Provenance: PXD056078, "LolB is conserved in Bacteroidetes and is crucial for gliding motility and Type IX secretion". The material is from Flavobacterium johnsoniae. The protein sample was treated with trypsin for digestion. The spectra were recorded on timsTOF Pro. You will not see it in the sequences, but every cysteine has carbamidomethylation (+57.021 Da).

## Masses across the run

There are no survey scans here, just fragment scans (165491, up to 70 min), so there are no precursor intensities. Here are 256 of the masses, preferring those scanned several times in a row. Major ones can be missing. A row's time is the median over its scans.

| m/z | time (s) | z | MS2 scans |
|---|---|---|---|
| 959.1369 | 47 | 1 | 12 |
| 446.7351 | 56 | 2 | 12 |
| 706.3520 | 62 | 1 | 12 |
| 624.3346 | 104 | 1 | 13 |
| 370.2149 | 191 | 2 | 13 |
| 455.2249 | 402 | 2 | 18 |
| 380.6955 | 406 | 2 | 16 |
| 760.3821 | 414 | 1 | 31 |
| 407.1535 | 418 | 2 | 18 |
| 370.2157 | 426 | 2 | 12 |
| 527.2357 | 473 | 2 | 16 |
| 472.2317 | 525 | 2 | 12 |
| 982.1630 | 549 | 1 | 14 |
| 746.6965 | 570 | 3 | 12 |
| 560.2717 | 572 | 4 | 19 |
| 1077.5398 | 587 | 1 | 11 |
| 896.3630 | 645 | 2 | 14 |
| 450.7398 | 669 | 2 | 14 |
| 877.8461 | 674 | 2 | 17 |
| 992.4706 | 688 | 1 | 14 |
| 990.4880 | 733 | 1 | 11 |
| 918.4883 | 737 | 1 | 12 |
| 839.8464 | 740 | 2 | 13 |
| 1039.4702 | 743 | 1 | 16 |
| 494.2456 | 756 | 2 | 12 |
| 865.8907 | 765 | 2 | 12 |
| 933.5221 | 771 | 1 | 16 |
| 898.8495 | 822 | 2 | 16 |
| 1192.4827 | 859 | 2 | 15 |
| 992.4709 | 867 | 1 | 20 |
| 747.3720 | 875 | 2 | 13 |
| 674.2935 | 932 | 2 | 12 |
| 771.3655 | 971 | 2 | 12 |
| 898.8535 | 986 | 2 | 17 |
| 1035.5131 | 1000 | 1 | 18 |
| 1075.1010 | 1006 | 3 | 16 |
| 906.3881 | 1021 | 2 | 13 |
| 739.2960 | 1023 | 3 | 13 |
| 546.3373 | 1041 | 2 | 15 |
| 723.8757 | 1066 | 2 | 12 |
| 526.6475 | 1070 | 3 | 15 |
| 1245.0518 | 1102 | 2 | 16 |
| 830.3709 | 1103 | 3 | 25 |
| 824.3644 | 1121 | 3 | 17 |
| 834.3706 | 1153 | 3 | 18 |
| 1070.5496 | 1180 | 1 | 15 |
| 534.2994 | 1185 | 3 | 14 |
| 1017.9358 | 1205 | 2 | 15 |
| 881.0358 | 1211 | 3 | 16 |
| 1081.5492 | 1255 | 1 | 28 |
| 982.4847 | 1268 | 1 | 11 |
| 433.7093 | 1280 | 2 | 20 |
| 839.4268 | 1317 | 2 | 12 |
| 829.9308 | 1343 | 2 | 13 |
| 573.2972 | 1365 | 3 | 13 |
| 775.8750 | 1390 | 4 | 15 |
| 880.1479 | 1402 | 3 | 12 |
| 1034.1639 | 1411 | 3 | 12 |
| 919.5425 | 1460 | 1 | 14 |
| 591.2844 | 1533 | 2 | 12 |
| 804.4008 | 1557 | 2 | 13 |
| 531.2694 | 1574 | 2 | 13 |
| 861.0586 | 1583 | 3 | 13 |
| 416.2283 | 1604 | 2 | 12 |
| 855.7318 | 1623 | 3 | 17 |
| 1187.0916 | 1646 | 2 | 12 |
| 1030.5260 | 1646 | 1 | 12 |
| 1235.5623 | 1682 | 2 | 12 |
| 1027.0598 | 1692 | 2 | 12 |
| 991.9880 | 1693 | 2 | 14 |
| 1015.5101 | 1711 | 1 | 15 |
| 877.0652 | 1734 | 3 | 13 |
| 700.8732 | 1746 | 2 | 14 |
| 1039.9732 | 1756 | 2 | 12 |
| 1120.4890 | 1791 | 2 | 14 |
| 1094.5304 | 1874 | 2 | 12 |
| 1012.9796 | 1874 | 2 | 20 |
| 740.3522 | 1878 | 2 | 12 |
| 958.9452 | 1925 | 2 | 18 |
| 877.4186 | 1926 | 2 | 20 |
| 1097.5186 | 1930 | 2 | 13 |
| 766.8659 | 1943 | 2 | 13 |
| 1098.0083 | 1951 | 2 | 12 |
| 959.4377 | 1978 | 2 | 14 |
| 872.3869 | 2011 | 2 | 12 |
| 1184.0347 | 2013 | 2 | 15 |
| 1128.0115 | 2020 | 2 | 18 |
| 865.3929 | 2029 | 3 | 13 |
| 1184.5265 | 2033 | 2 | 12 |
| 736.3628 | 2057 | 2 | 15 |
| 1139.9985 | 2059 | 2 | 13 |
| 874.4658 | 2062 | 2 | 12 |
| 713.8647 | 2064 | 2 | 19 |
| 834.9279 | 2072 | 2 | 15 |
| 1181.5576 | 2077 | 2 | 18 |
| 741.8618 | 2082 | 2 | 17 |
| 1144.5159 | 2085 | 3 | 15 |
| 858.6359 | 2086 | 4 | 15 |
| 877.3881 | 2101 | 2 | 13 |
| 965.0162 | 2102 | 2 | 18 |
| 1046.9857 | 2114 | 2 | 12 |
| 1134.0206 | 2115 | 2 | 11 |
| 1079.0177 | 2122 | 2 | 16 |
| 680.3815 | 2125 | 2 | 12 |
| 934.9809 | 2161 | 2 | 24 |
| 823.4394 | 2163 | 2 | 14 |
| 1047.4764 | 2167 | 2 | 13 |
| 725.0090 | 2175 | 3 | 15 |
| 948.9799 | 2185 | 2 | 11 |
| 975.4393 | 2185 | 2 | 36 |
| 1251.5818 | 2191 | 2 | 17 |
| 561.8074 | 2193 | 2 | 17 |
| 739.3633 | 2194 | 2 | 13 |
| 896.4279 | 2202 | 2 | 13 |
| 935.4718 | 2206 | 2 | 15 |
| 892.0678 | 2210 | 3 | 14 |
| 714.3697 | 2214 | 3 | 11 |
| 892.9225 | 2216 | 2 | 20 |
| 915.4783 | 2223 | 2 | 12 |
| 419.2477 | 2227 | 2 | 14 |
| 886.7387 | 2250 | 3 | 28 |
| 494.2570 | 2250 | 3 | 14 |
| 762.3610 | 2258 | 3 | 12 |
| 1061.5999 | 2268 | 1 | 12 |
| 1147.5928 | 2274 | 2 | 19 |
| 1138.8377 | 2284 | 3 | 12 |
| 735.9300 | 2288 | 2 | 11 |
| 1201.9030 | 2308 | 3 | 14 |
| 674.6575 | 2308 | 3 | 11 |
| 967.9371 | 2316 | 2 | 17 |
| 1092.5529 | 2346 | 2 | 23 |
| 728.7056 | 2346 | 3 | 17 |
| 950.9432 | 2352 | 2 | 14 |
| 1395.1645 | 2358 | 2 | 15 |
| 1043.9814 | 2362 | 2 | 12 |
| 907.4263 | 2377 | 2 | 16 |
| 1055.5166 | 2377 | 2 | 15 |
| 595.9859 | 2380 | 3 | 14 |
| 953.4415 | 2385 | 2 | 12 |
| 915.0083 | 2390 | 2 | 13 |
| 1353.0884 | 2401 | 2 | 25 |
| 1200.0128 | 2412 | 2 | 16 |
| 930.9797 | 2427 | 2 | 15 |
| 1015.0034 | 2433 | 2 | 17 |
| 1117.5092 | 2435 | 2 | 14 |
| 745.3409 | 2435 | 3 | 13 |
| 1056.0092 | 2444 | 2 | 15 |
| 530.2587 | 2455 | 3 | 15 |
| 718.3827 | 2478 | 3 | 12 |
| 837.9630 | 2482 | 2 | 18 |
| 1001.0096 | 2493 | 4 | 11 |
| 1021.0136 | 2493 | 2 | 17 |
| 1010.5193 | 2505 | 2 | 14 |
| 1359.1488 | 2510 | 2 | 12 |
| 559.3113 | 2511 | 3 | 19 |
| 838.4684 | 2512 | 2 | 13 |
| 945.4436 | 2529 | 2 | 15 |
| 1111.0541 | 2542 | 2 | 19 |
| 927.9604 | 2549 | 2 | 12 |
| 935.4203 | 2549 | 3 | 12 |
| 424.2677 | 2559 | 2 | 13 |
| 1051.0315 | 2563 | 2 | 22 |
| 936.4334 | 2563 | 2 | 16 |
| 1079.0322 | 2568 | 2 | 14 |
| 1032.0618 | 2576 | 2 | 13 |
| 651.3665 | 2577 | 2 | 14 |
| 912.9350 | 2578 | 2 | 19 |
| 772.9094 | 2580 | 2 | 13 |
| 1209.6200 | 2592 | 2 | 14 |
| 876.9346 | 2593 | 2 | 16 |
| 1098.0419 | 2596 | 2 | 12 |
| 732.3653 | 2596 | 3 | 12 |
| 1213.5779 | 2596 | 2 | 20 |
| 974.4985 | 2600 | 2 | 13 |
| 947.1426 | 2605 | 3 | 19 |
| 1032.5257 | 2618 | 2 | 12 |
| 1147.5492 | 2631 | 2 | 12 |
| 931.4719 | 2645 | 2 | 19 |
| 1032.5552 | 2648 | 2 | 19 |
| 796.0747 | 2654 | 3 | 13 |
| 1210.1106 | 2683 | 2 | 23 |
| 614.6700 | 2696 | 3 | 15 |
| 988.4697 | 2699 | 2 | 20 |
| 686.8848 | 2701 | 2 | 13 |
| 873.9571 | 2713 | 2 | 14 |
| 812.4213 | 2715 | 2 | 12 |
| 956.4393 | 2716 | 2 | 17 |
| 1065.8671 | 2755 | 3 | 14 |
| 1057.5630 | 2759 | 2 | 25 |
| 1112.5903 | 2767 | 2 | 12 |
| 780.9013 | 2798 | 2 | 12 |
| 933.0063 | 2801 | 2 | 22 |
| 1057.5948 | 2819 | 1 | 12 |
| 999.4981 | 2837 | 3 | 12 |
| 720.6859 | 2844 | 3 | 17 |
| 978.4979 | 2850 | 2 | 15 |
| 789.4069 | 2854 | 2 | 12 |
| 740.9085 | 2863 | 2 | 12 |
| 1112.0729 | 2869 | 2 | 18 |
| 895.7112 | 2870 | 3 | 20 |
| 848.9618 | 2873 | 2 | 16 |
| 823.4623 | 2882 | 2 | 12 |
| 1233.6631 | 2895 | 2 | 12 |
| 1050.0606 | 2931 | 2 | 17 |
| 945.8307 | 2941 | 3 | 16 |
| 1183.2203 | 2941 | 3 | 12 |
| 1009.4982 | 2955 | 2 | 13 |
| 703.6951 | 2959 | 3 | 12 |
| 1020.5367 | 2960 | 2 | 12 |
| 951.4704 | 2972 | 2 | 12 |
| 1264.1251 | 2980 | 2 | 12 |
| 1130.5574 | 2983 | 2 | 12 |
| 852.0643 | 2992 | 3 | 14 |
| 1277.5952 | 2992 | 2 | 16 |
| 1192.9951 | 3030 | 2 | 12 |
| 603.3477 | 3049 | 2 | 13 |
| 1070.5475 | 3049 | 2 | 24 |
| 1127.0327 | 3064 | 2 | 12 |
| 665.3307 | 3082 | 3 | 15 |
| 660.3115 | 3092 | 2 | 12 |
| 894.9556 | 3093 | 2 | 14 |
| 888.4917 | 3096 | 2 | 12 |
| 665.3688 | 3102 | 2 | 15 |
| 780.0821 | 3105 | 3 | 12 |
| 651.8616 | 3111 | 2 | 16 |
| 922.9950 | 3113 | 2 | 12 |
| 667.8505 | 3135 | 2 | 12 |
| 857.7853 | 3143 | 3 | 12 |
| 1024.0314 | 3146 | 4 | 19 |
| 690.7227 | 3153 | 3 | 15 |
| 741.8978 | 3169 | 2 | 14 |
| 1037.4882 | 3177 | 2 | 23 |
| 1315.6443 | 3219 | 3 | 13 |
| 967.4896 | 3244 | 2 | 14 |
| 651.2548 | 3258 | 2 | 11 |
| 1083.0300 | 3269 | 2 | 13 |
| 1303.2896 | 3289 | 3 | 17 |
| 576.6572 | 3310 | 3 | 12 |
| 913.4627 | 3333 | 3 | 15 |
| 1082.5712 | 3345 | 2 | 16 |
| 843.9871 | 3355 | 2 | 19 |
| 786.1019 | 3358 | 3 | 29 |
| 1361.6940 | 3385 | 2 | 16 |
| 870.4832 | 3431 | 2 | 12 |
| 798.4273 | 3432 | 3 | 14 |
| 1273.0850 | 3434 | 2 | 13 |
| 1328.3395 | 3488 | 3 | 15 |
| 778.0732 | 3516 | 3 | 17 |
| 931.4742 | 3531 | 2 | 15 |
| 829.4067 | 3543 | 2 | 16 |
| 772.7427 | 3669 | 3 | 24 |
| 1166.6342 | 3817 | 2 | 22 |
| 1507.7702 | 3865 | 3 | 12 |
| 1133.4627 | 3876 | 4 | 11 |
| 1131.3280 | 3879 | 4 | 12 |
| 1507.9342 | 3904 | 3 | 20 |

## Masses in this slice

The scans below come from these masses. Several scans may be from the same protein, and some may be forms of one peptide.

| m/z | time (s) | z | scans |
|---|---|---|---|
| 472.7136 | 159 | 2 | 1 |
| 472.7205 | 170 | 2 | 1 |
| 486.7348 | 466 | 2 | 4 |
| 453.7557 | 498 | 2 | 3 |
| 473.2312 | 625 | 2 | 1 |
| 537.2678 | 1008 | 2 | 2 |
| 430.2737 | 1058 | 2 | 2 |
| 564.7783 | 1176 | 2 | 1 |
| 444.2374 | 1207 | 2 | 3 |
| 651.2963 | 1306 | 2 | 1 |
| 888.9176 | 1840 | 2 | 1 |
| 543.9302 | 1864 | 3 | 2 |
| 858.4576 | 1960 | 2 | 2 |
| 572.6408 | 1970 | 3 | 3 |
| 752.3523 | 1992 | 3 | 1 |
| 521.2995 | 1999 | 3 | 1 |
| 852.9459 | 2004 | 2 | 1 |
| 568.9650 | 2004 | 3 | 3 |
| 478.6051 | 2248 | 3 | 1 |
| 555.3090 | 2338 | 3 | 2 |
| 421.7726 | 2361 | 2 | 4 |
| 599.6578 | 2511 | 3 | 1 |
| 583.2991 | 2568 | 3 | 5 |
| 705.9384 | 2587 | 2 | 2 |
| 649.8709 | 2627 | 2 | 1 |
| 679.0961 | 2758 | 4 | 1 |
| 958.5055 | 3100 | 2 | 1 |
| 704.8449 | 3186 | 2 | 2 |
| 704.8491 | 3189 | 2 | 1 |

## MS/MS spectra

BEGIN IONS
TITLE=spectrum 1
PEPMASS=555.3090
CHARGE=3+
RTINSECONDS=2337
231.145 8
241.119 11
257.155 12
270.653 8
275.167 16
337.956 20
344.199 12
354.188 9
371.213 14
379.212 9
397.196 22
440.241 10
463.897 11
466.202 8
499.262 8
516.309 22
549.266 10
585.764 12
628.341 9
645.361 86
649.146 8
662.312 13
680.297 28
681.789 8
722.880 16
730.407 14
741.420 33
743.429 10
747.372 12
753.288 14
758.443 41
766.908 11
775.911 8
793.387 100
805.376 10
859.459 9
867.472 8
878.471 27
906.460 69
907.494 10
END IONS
Best candidate: IVDHVNDLLEQIQK 0.90
Source protein: Proline--tRNA ligase (proS, A5FA31)
Interpreted peaks: 275.167 [y_2], 516.309 [y_4], 645.361 [y_5], 758.443 [y_6], 775.911 [y_13 2+], 793.387 [b_7], 397.196 [b_7 2+], 906.460 [b_8], 628.341 [y_5-NH3], 741.420 [y_6-NH3], 371.213 [y_6-NH3 2+], 766.908 [y_13-H2O 2+], 878.471 [a_8], 466.202 [internal DHVN]

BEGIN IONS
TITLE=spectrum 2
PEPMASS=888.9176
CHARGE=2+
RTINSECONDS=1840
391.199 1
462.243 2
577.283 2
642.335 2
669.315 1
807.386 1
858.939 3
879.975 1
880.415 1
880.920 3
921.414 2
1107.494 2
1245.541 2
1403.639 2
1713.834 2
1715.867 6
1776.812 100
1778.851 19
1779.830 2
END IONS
Best candidate: GGFISAHWDGTAATEEK 0.90
Source protein: Proline--tRNA ligase (proS, A5FA31)
Interpreted peaks: 577.283 [y_5], 921.414 [y_9], 1107.494 [y_10], 462.243 [b_5], 880.415 [parent-NH3 2+], 1776.812 [parent]

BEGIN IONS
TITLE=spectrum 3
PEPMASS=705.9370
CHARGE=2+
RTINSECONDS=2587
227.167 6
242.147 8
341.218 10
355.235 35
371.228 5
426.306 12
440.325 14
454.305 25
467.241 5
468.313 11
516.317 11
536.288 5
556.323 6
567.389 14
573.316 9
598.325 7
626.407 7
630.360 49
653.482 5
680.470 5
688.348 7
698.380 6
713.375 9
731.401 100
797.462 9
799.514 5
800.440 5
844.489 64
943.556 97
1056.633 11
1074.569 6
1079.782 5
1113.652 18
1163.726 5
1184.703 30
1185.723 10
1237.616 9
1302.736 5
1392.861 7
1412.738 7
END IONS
Best candidate: LIAGIVLTGGGAQLK 0.99
Source protein: Cell division protein FtsA (ftsA, A5FIX0)
Interpreted peaks: 516.317 [y_5], 630.360 [y_7], 731.401 [y_8], 844.489 [y_9], 943.556 [y_10], 1056.633 [y_11], 1113.652 [y_12], 1184.703 [y_13], 355.235 [b_4], 468.313 [b_5], 567.389 [b_6], 680.470 [b_7], 371.228 [y_3-NH3], 440.325 [a_5], 341.218 [internal AGIV]

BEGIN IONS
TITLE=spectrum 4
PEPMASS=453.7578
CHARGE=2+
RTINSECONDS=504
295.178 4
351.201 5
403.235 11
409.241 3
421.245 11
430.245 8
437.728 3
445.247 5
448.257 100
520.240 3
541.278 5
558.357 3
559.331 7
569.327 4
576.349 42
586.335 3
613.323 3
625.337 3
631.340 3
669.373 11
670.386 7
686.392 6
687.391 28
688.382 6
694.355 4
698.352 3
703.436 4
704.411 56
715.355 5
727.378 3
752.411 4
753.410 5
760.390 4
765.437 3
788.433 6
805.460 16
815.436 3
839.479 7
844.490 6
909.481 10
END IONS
Best candidate: TTQKPGFK 0.99
Source protein: Proline--tRNA ligase (proS, A5FA31)
Interpreted peaks: 351.201 [y_3], 448.257 [y_4], 576.349 [y_5], 704.411 [y_6], 805.460 [y_7], 403.235 [y_7 2+], 613.323 [b_6], 760.390 [b_7], 430.245 [y_4-H2O], 559.331 [y_5-NH3], 687.391 [y_6-NH3], 788.433 [y_7-NH3], 445.247 [parent-NH3 2+]

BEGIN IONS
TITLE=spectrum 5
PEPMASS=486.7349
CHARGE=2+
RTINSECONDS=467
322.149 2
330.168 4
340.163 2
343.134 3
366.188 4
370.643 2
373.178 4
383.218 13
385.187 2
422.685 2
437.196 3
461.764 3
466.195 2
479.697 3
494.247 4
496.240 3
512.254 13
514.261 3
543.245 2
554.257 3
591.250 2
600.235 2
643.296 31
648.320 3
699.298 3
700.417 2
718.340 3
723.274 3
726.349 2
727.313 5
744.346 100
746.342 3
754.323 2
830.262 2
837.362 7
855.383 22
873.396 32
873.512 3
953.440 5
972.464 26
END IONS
Best candidate: VETMEHAR 0.99
Source protein: Cell division protein FtsA (ftsA, A5FIX0)
Interpreted peaks: 383.218 [y_3], 512.254 [y_4], 643.296 [y_5], 322.149 [y_5 2+], 744.346 [y_6], 873.396 [y_7], 437.196 [y_7 2+], 330.168 [b_3], 727.313 [b_6], 366.188 [y_3-NH3], 494.247 [y_4-H2O], 726.349 [y_6-H2O], 855.383 [y_7-H2O]

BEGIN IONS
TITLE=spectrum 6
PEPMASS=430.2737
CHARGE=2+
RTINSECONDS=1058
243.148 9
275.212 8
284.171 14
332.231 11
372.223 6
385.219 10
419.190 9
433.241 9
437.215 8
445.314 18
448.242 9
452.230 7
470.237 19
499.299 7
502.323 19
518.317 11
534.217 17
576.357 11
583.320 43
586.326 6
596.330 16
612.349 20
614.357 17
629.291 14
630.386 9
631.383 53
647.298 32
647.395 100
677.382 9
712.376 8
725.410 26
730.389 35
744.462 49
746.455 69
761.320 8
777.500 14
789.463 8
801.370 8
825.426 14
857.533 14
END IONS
Best candidate: IVAMIGKK 0.99
Source protein: Cell division protein FtsA (ftsA, A5FIX0)
Interpreted peaks: 275.212 [y_2], 332.231 [y_3], 445.314 [y_4], 576.357 [y_5], 647.395 [y_6], 746.455 [y_7]

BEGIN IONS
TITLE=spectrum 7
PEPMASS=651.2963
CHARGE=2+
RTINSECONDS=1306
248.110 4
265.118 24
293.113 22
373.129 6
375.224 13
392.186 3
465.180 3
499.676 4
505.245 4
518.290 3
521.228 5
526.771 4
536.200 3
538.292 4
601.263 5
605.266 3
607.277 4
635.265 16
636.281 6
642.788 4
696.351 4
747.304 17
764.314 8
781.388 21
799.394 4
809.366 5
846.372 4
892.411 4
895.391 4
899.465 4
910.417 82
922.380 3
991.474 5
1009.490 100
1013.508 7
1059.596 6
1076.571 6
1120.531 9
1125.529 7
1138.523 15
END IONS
Best candidate: YEVEENYVEK 0.99
Source protein: Cell division protein FtsA (ftsA, A5FIX0)
Interpreted peaks: 375.224 [y_3], 538.292 [y_4], 781.388 [y_6], 910.417 [y_7], 1009.490 [y_8], 505.245 [y_8 2+], 1138.523 [y_9], 293.113 [b_2], 392.186 [b_3], 521.228 [b_4], 764.314 [b_6], 892.411 [y_7-H2O], 991.474 [y_8-H2O], 1120.531 [y_9-H2O], 265.118 [a_2], 642.788 [parent-NH3 2+], 536.200 [internal EENY]

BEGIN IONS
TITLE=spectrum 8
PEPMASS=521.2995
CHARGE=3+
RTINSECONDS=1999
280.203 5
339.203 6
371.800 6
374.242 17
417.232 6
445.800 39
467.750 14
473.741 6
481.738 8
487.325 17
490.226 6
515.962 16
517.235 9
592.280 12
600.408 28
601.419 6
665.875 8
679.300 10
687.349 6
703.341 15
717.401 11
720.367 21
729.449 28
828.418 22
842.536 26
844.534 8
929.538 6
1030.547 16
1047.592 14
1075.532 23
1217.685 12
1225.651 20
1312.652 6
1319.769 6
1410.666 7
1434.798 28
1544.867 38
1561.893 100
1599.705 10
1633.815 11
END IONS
Best candidate: KNEYGKLEILGIGK 0.99
Source protein: Cell division protein FtsA (ftsA, A5FIX0)
Interpreted peaks: 374.242 [y_4], 487.325 [y_5], 600.408 [y_6], 729.449 [y_7], 842.536 [y_8], 1319.769 [y_12], 717.401 [y_13 2+], 592.280 [b_5], 720.367 [b_6], 417.232 [b_7 2+], 517.235 [b_4-H2O], 703.341 [b_6-NH3], 1561.893 [parent]

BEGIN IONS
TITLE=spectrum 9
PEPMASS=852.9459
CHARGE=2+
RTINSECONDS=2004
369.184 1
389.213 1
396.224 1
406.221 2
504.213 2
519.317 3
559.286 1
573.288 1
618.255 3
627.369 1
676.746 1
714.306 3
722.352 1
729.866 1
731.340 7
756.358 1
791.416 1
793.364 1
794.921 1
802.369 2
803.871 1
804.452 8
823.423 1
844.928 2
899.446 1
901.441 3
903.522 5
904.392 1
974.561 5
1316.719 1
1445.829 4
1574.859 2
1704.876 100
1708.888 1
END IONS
Best candidate: MEKDNIAVGLDIGTTK 0.90
Source protein: Cell division protein FtsA (ftsA, A5FIX0)
Interpreted peaks: 519.317 [y_5], 804.452 [y_8], 903.522 [y_9], 974.561 [y_10], 1316.719 [y_13], 504.213 [b_4], 618.255 [b_5], 731.340 [b_6], 802.369 [b_7], 901.441 [b_8], 714.306 [b_6-NH3]

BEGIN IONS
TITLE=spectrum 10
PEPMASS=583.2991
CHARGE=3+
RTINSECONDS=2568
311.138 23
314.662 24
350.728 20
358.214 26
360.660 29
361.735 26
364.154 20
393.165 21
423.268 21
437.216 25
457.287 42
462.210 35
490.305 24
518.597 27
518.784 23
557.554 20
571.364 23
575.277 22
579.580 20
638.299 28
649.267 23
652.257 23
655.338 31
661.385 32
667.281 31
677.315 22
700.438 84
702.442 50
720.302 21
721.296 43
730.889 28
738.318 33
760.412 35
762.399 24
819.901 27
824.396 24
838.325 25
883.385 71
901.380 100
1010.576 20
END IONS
Best candidate: ETGHQNAYFPLFVPK 0.90
Source protein: Proline--tRNA ligase (proS, A5FA31)
Interpreted peaks: 490.305 [y_4], 700.438 [y_6], 350.728 [y_6 2+], 1010.576 [y_8], 730.889 [y_12 2+], 667.281 [b_6], 738.318 [b_7], 901.380 [b_8], 649.267 [b_6-H2O], 720.302 [b_7-H2O], 721.296 [b_7-NH3], 360.660 [b_7-H2O 2+], 883.385 [b_8-H2O], 311.138 [internal YF], 358.214 [internal FPL]

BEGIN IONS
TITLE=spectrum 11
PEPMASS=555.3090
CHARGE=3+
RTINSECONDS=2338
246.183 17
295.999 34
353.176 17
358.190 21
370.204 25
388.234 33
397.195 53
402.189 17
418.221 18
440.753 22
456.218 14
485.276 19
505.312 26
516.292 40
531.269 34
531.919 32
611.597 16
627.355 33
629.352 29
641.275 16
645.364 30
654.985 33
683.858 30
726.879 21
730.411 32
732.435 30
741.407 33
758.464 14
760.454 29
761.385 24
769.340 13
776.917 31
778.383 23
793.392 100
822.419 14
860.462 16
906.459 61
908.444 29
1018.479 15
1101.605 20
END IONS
The same precursor as scan 1 and at about the same time. Recurring here: scan 1's b_7, b_7 2+, b_8 and y_5.
Best candidate: IVDHVNDLLEQIQK 0.60
Source protein: Proline--tRNA ligase (proS, A5FA31), if the peptide is right
Interpreted peaks: 645.364 [y_5], 793.392 [b_7], 397.195 [b_7 2+], 906.459 [b_8], 627.355 [y_5-H2O], 741.407 [y_6-NH3]

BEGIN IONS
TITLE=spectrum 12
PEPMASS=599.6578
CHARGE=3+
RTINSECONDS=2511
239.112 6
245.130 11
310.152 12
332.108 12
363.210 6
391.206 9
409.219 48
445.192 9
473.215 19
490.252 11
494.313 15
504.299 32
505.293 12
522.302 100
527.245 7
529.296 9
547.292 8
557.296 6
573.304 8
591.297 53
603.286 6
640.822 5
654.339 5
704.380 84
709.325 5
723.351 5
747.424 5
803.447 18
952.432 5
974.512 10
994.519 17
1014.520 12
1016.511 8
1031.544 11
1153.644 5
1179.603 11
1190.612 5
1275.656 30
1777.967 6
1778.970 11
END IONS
Best candidate: HTAVIPFGGNVITDDIK 0.99
Source protein: Cell division protein FtsA (ftsA, A5FIX0)
Interpreted peaks: 490.252 [y_4], 591.297 [y_5], 704.380 [y_6], 803.447 [y_7], 974.512 [y_9], 1031.544 [y_10], 1275.656 [y_12], 239.112 [b_2], 310.152 [b_3], 409.219 [b_4], 522.302 [b_5], 994.519 [b_10], 547.292 [b_11 2+], 391.206 [b_4-H2O], 245.130 [internal PF], 332.108 [internal TDD], 445.192 [internal ITDD], 473.215 [internal PFGGN]

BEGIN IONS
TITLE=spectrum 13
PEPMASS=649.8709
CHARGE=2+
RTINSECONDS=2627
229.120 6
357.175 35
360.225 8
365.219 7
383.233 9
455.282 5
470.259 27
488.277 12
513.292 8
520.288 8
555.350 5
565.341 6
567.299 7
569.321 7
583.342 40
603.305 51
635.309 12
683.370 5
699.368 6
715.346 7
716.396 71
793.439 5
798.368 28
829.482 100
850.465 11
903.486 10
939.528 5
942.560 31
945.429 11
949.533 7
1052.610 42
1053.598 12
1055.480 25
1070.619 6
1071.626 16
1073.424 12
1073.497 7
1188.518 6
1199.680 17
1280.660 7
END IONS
Best candidate: DIQLLIDQVNK 0.99
Source protein: Cell division protein FtsA (ftsA, A5FIX0)
Interpreted peaks: 360.225 [y_3], 488.277 [y_4], 603.305 [y_5], 716.396 [y_6], 829.482 [y_7], 942.560 [y_8], 1070.619 [y_9], 229.120 [b_2], 357.175 [b_3], 470.259 [b_4], 583.342 [b_5], 939.528 [b_8], 699.368 [y_6-NH3], 1052.610 [y_9-H2O], 1053.598 [y_9-NH3], 565.341 [b_5-H2O], 793.439 [b_7-H2O], 555.350 [a_5], 455.282 [internal LLID]

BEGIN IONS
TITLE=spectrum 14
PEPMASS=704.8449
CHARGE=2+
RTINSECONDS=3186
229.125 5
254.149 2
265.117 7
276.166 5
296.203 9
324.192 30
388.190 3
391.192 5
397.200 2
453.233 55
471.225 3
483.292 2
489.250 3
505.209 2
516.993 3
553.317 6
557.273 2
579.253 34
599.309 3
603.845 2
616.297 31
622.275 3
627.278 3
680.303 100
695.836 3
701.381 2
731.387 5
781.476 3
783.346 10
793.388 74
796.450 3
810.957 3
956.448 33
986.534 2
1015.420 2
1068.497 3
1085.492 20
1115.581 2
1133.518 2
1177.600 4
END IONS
Best candidate: [Gln->pyro-Glu]-QLVEYITGMDTR 0.99
Source protein: Cell division protein FtsA (ftsA, A5FIX0)
Interpreted peaks: 276.166 [y_2], 391.192 [y_3], 579.253 [y_5], 680.303 [y_6], 793.388 [y_7], 397.200 [y_7 2+], 956.448 [y_8], 1085.492 [y_9], 324.192 [b_3], 453.233 [b_4], 616.297 [b_5], 1133.518 [b_10], 505.209 [y_4-NH3], 388.190 [y_7-H2O 2+], 695.836 [parent-H2O 2+]

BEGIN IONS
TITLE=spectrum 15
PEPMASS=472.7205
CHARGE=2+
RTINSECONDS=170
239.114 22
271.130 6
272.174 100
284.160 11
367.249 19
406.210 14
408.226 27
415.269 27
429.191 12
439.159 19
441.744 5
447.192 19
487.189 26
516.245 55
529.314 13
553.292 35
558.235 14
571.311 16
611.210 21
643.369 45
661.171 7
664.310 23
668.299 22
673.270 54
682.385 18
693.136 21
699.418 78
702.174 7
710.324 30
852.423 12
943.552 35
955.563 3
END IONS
Best candidate: AYGHEDPR 0.90
Source protein: Cell division protein FtsA (ftsA, A5FIX0)
Interpreted peaks: 272.174 [y_2], 516.245 [y_4], 710.324 [y_6], 429.191 [b_4], 558.235 [b_5], 439.159 [internal GHED]

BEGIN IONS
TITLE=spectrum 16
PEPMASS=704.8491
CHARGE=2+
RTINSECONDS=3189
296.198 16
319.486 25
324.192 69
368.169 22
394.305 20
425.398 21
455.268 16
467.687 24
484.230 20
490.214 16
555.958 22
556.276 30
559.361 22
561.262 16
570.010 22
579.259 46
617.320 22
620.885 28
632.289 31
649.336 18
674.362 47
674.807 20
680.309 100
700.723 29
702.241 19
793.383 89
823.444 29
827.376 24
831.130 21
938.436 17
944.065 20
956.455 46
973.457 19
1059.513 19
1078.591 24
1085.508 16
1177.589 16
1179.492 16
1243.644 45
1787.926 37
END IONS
The same precursor as scan 14 and at about the same time. The peaks in common include that scan's b_3, y_5, y_6, y_7, y_8 and y_9.
Best candidate: [Gln->pyro-Glu]-QLVEYITGMDTR 0.99
Source protein: Cell division protein FtsA (ftsA, A5FIX0)
Interpreted peaks: 579.259 [y_5], 680.309 [y_6], 793.383 [y_7], 956.455 [y_8], 1085.508 [y_9], 649.336 [y_11 2+], 324.192 [b_3], 938.436 [y_8-H2O], 296.198 [a_3]

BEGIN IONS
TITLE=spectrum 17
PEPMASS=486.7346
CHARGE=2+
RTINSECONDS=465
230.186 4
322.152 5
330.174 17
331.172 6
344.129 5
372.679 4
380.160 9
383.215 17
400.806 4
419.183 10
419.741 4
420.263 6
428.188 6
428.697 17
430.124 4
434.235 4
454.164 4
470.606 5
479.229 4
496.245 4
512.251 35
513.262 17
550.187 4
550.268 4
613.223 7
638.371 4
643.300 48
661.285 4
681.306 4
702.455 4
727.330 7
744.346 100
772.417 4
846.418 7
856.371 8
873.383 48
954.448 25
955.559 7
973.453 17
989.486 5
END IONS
Same precursor as scan 5 and at about the same time. Shared peaks include that scan's y_3, y_4, y_5, y_5 2+, y_6 and y_7.
Best candidate: VETMEHAR 0.99
Source protein: Cell division protein FtsA (ftsA, A5FIX0)
Interpreted peaks: 383.215 [y_3], 512.251 [y_4], 643.300 [y_5], 322.152 [y_5 2+], 744.346 [y_6], 372.679 [y_6 2+], 873.383 [y_7], 727.330 [y_6-NH3], 856.371 [y_7-NH3], 428.188 [y_7-H2O 2+]

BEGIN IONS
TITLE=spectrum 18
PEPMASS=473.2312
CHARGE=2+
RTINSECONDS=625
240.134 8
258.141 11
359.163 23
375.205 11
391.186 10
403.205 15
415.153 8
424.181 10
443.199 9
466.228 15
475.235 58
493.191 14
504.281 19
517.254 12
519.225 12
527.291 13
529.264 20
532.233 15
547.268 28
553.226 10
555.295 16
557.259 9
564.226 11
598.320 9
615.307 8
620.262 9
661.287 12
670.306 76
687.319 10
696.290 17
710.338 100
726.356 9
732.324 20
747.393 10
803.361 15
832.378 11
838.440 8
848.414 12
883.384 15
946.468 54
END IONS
Best candidate: no confident match

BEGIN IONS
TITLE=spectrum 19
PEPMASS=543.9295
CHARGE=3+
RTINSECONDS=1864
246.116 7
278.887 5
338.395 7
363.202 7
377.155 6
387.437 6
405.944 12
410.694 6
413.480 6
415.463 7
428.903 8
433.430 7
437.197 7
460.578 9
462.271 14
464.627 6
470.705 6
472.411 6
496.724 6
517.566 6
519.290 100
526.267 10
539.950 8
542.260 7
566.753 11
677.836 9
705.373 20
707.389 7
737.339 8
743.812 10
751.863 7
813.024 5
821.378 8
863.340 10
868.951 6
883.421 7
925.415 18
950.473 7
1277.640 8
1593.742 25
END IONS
Best candidate: QEHVWGTSWGVSTR 0.90
Source protein: Proline--tRNA ligase (proS, A5FA31)
Interpreted peaks: 363.202 [y_3], 462.271 [y_4], 519.290 [y_5], 705.373 [y_6], 950.473 [y_9], 737.339 [b_6], 925.415 [b_8], 677.836 [y_12-H2O 2+], 377.155 [b_3-H2O], 410.694 [b_7-H2O 2+]

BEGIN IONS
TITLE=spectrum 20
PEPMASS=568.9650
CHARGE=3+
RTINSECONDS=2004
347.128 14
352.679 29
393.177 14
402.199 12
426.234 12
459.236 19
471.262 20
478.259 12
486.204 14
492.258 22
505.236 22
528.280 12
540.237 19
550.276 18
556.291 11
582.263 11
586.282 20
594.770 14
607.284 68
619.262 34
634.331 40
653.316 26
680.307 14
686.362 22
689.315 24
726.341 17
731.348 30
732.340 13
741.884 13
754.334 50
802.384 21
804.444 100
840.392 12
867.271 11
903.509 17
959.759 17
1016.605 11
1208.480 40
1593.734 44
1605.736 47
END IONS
Same neutral mass as scan 9, at another charge and at about the same time. Shared peaks include scan 9's b_6, b_7, y_8 and y_9.
Best candidate: MEKDNIAVGLDIGTTK 0.90
Source protein: Cell division protein FtsA (ftsA, A5FIX0)
Interpreted peaks: 634.331 [y_6], 804.444 [y_8], 903.509 [y_9], 731.348 [b_6], 802.384 [b_7], 486.204 [b_4-H2O], 393.177 [b_7-NH3 2+]

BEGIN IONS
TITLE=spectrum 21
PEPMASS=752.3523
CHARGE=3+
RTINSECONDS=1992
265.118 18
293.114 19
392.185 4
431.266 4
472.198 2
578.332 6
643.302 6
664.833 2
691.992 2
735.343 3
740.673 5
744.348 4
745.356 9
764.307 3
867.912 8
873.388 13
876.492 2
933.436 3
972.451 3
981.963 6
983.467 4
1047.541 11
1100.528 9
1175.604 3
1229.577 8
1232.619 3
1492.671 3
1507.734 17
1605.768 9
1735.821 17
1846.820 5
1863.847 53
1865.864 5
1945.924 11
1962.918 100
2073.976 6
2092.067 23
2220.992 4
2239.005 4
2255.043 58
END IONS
Relative to scan 7, this peptide measures about 953.46 Da heavier. Recurring here: that scan's b_2, b_3 and b_6. Moved by the same mass, divided by the ion's charge: that scan's y_7 to 1863.847 (y_15 here), y_8 to 1962.918 (y_16 here), y_8 2+ to 981.963 (y_16 2+ here).
Best candidate: YEVEENYVEKVETMEHAR 0.99
Source protein: Cell division protein FtsA (ftsA, A5FIX0)
Interpreted peaks: 643.302 [y_5], 744.348 [y_6], 873.388 [y_7], 972.451 [y_8], 1229.577 [y_10], 664.833 [y_11 2+], 1605.768 [y_13], 867.912 [y_14 2+], 1863.847 [y_15], 1962.918 [y_16], 981.963 [y_16 2+], 293.114 [b_2], 392.185 [b_3], 764.307 [b_6], 1846.820 [y_15-NH3], 1945.924 [y_16-NH3], 2073.976 [y_17-H2O], 265.118 [a_2]

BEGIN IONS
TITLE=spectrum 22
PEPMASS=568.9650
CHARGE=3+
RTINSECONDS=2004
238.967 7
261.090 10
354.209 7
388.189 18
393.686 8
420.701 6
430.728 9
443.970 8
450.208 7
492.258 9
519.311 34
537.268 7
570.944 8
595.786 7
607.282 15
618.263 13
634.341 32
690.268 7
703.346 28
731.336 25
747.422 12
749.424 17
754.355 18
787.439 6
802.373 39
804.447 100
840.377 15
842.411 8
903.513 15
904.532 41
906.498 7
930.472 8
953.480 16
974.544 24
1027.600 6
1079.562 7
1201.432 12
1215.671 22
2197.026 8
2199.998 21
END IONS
The same precursor as scan 20 and at about the same time. Recurring here: that scan's b_6, b_7, y_6, y_8 and y_9.
Best candidate: MEKDNIAVGLDIGTTK 0.99
Source protein: Cell division protein FtsA (ftsA, A5FIX0)
Interpreted peaks: 519.311 [y_5], 634.341 [y_6], 747.422 [y_7], 804.447 [y_8], 903.513 [y_9], 974.544 [y_10], 261.090 [b_2], 618.263 [b_5], 731.336 [b_6], 802.373 [b_7], 703.346 [a_6]

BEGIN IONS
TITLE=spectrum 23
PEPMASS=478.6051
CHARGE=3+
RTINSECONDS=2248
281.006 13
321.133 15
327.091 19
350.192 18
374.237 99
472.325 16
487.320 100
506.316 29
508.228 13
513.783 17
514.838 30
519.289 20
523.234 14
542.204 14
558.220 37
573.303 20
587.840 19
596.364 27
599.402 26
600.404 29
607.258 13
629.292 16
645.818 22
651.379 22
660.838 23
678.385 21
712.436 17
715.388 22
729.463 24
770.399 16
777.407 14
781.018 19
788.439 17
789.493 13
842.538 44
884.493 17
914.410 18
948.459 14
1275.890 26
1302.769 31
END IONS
Relative to scan 8, this peptide measures about 128.08 Da lighter. Recurring here: scan 8's y_4, y_5 and y_6.
Best candidate: NEYGKLEILGIGK 0.90
Source protein: Cell division protein FtsA (ftsA, A5FIX0)
Interpreted peaks: 374.237 [y_4], 487.320 [y_5], 600.404 [y_6], 651.379 [y_12-H2O 2+]

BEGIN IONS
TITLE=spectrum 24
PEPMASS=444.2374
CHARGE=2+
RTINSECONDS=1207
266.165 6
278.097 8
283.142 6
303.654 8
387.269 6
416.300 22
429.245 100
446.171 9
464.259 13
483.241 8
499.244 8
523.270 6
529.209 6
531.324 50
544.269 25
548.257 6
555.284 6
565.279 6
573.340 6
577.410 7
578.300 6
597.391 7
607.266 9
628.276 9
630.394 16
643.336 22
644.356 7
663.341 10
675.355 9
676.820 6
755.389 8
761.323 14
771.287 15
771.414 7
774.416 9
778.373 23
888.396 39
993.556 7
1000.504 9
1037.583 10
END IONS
Best candidate: LMVDPNAK 0.75
Source protein: Proline--tRNA ligase (proS, A5FA31), if the peptide is right
Interpreted peaks: 429.245 [y_4], 544.269 [y_5], 643.336 [y_6], 283.142 [internal PNA]

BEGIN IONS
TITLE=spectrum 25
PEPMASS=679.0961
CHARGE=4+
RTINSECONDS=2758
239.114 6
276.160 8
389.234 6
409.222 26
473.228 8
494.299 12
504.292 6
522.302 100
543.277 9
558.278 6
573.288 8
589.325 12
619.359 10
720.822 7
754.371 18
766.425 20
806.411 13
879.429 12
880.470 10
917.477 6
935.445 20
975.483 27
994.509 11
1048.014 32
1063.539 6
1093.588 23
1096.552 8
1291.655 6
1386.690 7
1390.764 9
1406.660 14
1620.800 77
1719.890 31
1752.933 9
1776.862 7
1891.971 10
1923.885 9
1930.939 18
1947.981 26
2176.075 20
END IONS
Against scan 12, the neutral mass is about 916.40 Da heavier. Recurring here: scan 12's b_2, b_4, b_5 and b_10. Moved by the same mass: scan 12's y_4 to 1406.660 (y_12 here), y_6 to 1620.800 (y_14 here), y_10 to 1947.981 (y_18 here).
Best candidate: HTAVIPFGGNVITDDIKEGCSIIEK 0.90
Source protein: Cell division protein FtsA (ftsA, A5FIX0)
Interpreted peaks: 276.160 [y_2], 389.234 [y_3], 806.411 [y_7], 935.445 [y_8], 1063.539 [y_9], 1291.655 [y_11], 1406.660 [y_12], 754.371 [y_13 2+], 1620.800 [y_14], 1719.890 [y_15], 917.477 [y_16 2+], 1947.981 [y_18], 1048.014 [y_19 2+], 1096.552 [y_20 2+], 239.114 [b_2], 409.222 [b_4], 522.302 [b_5], 619.359 [b_6], 766.425 [b_7], 880.470 [b_9], 994.509 [b_10], 1093.588 [b_11], 1930.939 [y_18-NH3], 504.292 [b_5-H2O]

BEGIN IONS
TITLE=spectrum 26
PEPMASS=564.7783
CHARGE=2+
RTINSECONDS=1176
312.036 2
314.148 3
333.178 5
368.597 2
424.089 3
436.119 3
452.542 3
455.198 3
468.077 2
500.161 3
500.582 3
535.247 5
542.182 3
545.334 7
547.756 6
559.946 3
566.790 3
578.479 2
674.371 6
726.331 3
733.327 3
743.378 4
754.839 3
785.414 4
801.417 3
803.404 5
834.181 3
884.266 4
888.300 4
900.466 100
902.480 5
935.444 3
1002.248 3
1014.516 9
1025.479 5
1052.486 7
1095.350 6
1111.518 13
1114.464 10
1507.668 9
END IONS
Best candidate: NNPEEVIGEK 0.99
Source protein: Cell division protein FtsA (ftsA, A5FIX0)
Interpreted peaks: 333.178 [y_3], 545.334 [y_5], 674.371 [y_6], 803.404 [y_7], 900.466 [y_8], 1014.516 [y_9], 785.414 [y_7-H2O]

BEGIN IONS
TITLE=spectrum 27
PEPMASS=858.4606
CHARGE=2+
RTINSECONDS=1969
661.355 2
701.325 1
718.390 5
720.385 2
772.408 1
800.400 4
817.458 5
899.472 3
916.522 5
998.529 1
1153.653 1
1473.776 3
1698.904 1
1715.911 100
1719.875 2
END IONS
Best candidate: LESSFHVVVGQASSIR 0.90
Source protein: Cell division protein FtsA (ftsA, A5FIX0)
Interpreted peaks: 661.355 [y_6], 718.390 [y_7], 817.458 [y_8], 916.522 [y_9], 1473.776 [y_14], 701.325 [b_6], 800.400 [b_7], 899.472 [b_8], 998.529 [b_9], 1715.911 [parent]

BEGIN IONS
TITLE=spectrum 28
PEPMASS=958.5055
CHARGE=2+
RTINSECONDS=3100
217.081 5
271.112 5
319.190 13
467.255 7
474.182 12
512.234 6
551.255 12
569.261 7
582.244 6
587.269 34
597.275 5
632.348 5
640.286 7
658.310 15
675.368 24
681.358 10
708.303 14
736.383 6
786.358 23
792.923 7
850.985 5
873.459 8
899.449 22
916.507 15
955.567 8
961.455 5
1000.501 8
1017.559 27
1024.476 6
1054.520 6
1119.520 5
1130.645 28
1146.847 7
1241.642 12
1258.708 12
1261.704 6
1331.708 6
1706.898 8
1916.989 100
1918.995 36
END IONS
Best candidate: TDEQLAQITAAVNELTAK 0.90
Source protein: Proline--tRNA ligase (proS, A5FA31)
Interpreted peaks: 675.368 [y_6], 916.507 [y_9], 1017.559 [y_10], 1130.645 [y_11], 1258.708 [y_12], 217.081 [b_2], 474.182 [b_4], 587.269 [b_5], 658.310 [b_6], 786.358 [b_7], 899.449 [b_8], 1000.501 [b_9], 1241.642 [b_12], 569.261 [b_5-H2O], 640.286 [b_6-H2O], 1054.520 [b_10-NH3]

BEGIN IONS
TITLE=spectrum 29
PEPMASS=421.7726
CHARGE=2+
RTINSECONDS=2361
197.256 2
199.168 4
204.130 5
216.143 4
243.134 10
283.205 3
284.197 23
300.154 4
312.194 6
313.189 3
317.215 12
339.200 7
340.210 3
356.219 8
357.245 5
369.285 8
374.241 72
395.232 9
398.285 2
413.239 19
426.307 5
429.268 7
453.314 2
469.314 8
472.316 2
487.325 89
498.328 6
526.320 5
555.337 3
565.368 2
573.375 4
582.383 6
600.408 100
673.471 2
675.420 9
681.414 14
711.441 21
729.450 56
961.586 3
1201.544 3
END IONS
Relative to scan 23, the neutral mass is about 591.26 Da lighter. Shared peaks include that scan's y_4, y_5 and y_6.
Best candidate: LEILGIGK 0.99
Source protein: Cell division protein FtsA (ftsA, A5FIX0)
Interpreted peaks: 317.215 [y_3], 374.241 [y_4], 487.325 [y_5], 600.408 [y_6], 729.450 [y_7], 243.134 [b_2], 356.219 [b_3], 526.320 [b_5], 711.441 [y_7-H2O], 498.328 [a_5], 284.197 [internal ILG], 413.239 [internal EILG]

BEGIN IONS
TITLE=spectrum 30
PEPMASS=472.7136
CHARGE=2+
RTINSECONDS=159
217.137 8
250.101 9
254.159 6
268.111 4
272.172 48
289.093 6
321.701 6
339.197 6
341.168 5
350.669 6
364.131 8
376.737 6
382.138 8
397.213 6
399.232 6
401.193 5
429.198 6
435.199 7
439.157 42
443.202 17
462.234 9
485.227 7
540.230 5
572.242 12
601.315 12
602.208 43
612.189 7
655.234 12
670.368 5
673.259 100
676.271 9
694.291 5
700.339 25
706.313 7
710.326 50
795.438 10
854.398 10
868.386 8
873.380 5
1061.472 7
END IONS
Best candidate: AYGHEDPR 0.85
Source protein: Cell division protein FtsA (ftsA, A5FIX0)
Interpreted peaks: 272.172 [y_2], 710.326 [y_6], 873.380 [y_7], 673.259 [b_6], 254.159 [y_2-H2O], 540.230 [b_5-H2O], 655.234 [b_6-H2O], 382.138 [internal HED], 439.157 [internal GHED]

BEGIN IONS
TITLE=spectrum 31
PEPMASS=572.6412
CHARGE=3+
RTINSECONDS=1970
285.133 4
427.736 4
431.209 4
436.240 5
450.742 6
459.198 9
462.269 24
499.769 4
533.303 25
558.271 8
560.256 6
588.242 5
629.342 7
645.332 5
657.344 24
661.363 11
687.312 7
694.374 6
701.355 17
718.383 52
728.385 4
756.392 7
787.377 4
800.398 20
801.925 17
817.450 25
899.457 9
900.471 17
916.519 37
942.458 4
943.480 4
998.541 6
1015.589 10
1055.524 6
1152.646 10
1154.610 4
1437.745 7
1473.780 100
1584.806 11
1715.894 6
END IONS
The same neutral mass as scan 27, at another charge and at about the same time. The peaks in common include that scan's b_7, b_8, b_9, y_6, y_7, y_8, y_9 and y_14.
Best candidate: LESSFHVVVGQASSIR 0.99
Source protein: Cell division protein FtsA (ftsA, A5FIX0)
Interpreted peaks: 462.269 [y_4], 533.303 [y_5], 661.363 [y_6], 718.383 [y_7], 817.450 [y_8], 916.519 [y_9], 1015.589 [y_10], 1152.646 [y_11], 1473.780 [y_14], 800.398 [b_7], 899.457 [b_8], 998.541 [b_9], 499.769 [b_9 2+], 701.355 [y_7-NH3], 728.385 [y_14-H2O 2+], 1584.806 [y_15-H2O], 285.133 [internal FH], 459.198 [internal SSFH]

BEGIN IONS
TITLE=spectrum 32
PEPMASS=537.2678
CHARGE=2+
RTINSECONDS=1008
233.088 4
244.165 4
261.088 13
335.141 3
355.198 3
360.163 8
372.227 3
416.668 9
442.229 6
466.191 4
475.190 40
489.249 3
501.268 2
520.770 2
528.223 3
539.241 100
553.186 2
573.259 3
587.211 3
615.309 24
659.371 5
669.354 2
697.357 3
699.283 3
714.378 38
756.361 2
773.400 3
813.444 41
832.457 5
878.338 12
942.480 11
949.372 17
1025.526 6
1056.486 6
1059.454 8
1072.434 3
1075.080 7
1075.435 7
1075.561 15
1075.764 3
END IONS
Best candidate: MEVVNEQPK 0.99
Source protein: Cell division protein FtsA (ftsA, A5FIX0)
Interpreted peaks: 244.165 [y_2], 372.227 [y_3], 501.268 [y_4], 615.309 [y_5], 714.378 [y_6], 813.444 [y_7], 942.480 [y_8], 261.088 [b_2], 360.163 [b_3], 573.259 [b_5], 355.198 [y_3-NH3], 697.357 [y_6-NH3], 442.229 [internal EVVN]

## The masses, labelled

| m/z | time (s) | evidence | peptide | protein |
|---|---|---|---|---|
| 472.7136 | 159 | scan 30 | AYGHEDPR | ftsA |
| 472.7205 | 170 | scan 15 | AYGHEDPR | ftsA |
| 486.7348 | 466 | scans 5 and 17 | VETMEHAR | ftsA |
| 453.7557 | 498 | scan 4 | TTQKPGFK | proS |
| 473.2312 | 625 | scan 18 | not assigned | - |
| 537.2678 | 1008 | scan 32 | MEVVNEQPK | ftsA |
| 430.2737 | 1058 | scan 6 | IVAMIGKK | ftsA |
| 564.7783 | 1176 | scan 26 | NNPEEVIGEK | ftsA |
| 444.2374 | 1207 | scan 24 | LMVDPNAK (uncertain) | proS, if the peptide is right |
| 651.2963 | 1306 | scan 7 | YEVEENYVEK | ftsA |
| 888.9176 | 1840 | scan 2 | GGFISAHWDGTAATEEK | proS |
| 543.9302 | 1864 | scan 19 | QEHVWGTSWGVSTR | proS |
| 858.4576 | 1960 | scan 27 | LESSFHVVVGQASSIR | ftsA |
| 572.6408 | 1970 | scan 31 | LESSFHVVVGQASSIR | ftsA |
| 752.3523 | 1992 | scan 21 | YEVEENYVEKVETMEHAR | ftsA |
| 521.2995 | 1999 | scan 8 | KNEYGKLEILGIGK | ftsA |
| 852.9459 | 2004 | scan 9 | MEKDNIAVGLDIGTTK | ftsA |
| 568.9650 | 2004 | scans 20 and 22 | MEKDNIAVGLDIGTTK | ftsA |
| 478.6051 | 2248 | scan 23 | NEYGKLEILGIGK | ftsA |
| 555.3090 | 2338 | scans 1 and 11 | IVDHVNDLLEQIQK | proS |
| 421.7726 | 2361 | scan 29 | LEILGIGK | ftsA |
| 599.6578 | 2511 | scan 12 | HTAVIPFGGNVITDDIK | ftsA |
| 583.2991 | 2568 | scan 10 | ETGHQNAYFPLFVPK | proS |
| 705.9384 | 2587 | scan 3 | LIAGIVLTGGGAQLK | ftsA |
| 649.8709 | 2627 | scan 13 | DIQLLIDQVNK | ftsA |
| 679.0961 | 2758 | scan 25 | HTAVIPFGGNVITDDIKEGCSIIEK | ftsA |
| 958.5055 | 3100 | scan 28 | TDEQLAQITAAVNELTAK | proS |
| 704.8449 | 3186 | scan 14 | [Gln->pyro-Glu]-QLVEYITGMDTR | ftsA |
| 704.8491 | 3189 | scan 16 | [Gln->pyro-Glu]-QLVEYITGMDTR | ftsA |

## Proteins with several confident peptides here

- Scans 1, 2, 4, 10, 19 and 28: 6 peptides of Proline--tRNA ligase (proS, A5FA31). These scans cover residues 58-72, 264-277, 311-328, 342-349, 392-405 and 436-452 of its 492 residues. Scans 11 and 24 may belong here too.
- Scans 3, 5, 6, 7, 8, 9, 12, 13, 14, 15, 16, 17, 20, 21, 22, 23, 25, 26, 27, 29, 30, 31 and 32: 17 peptides of Cell division protein FtsA (ftsA, A5FIX0). These scans cover residues 1-37, 97-117, 153-168, 227-251, 313-320, 323-337, 341-352, 394-402 and 417-434 of its 470 residues.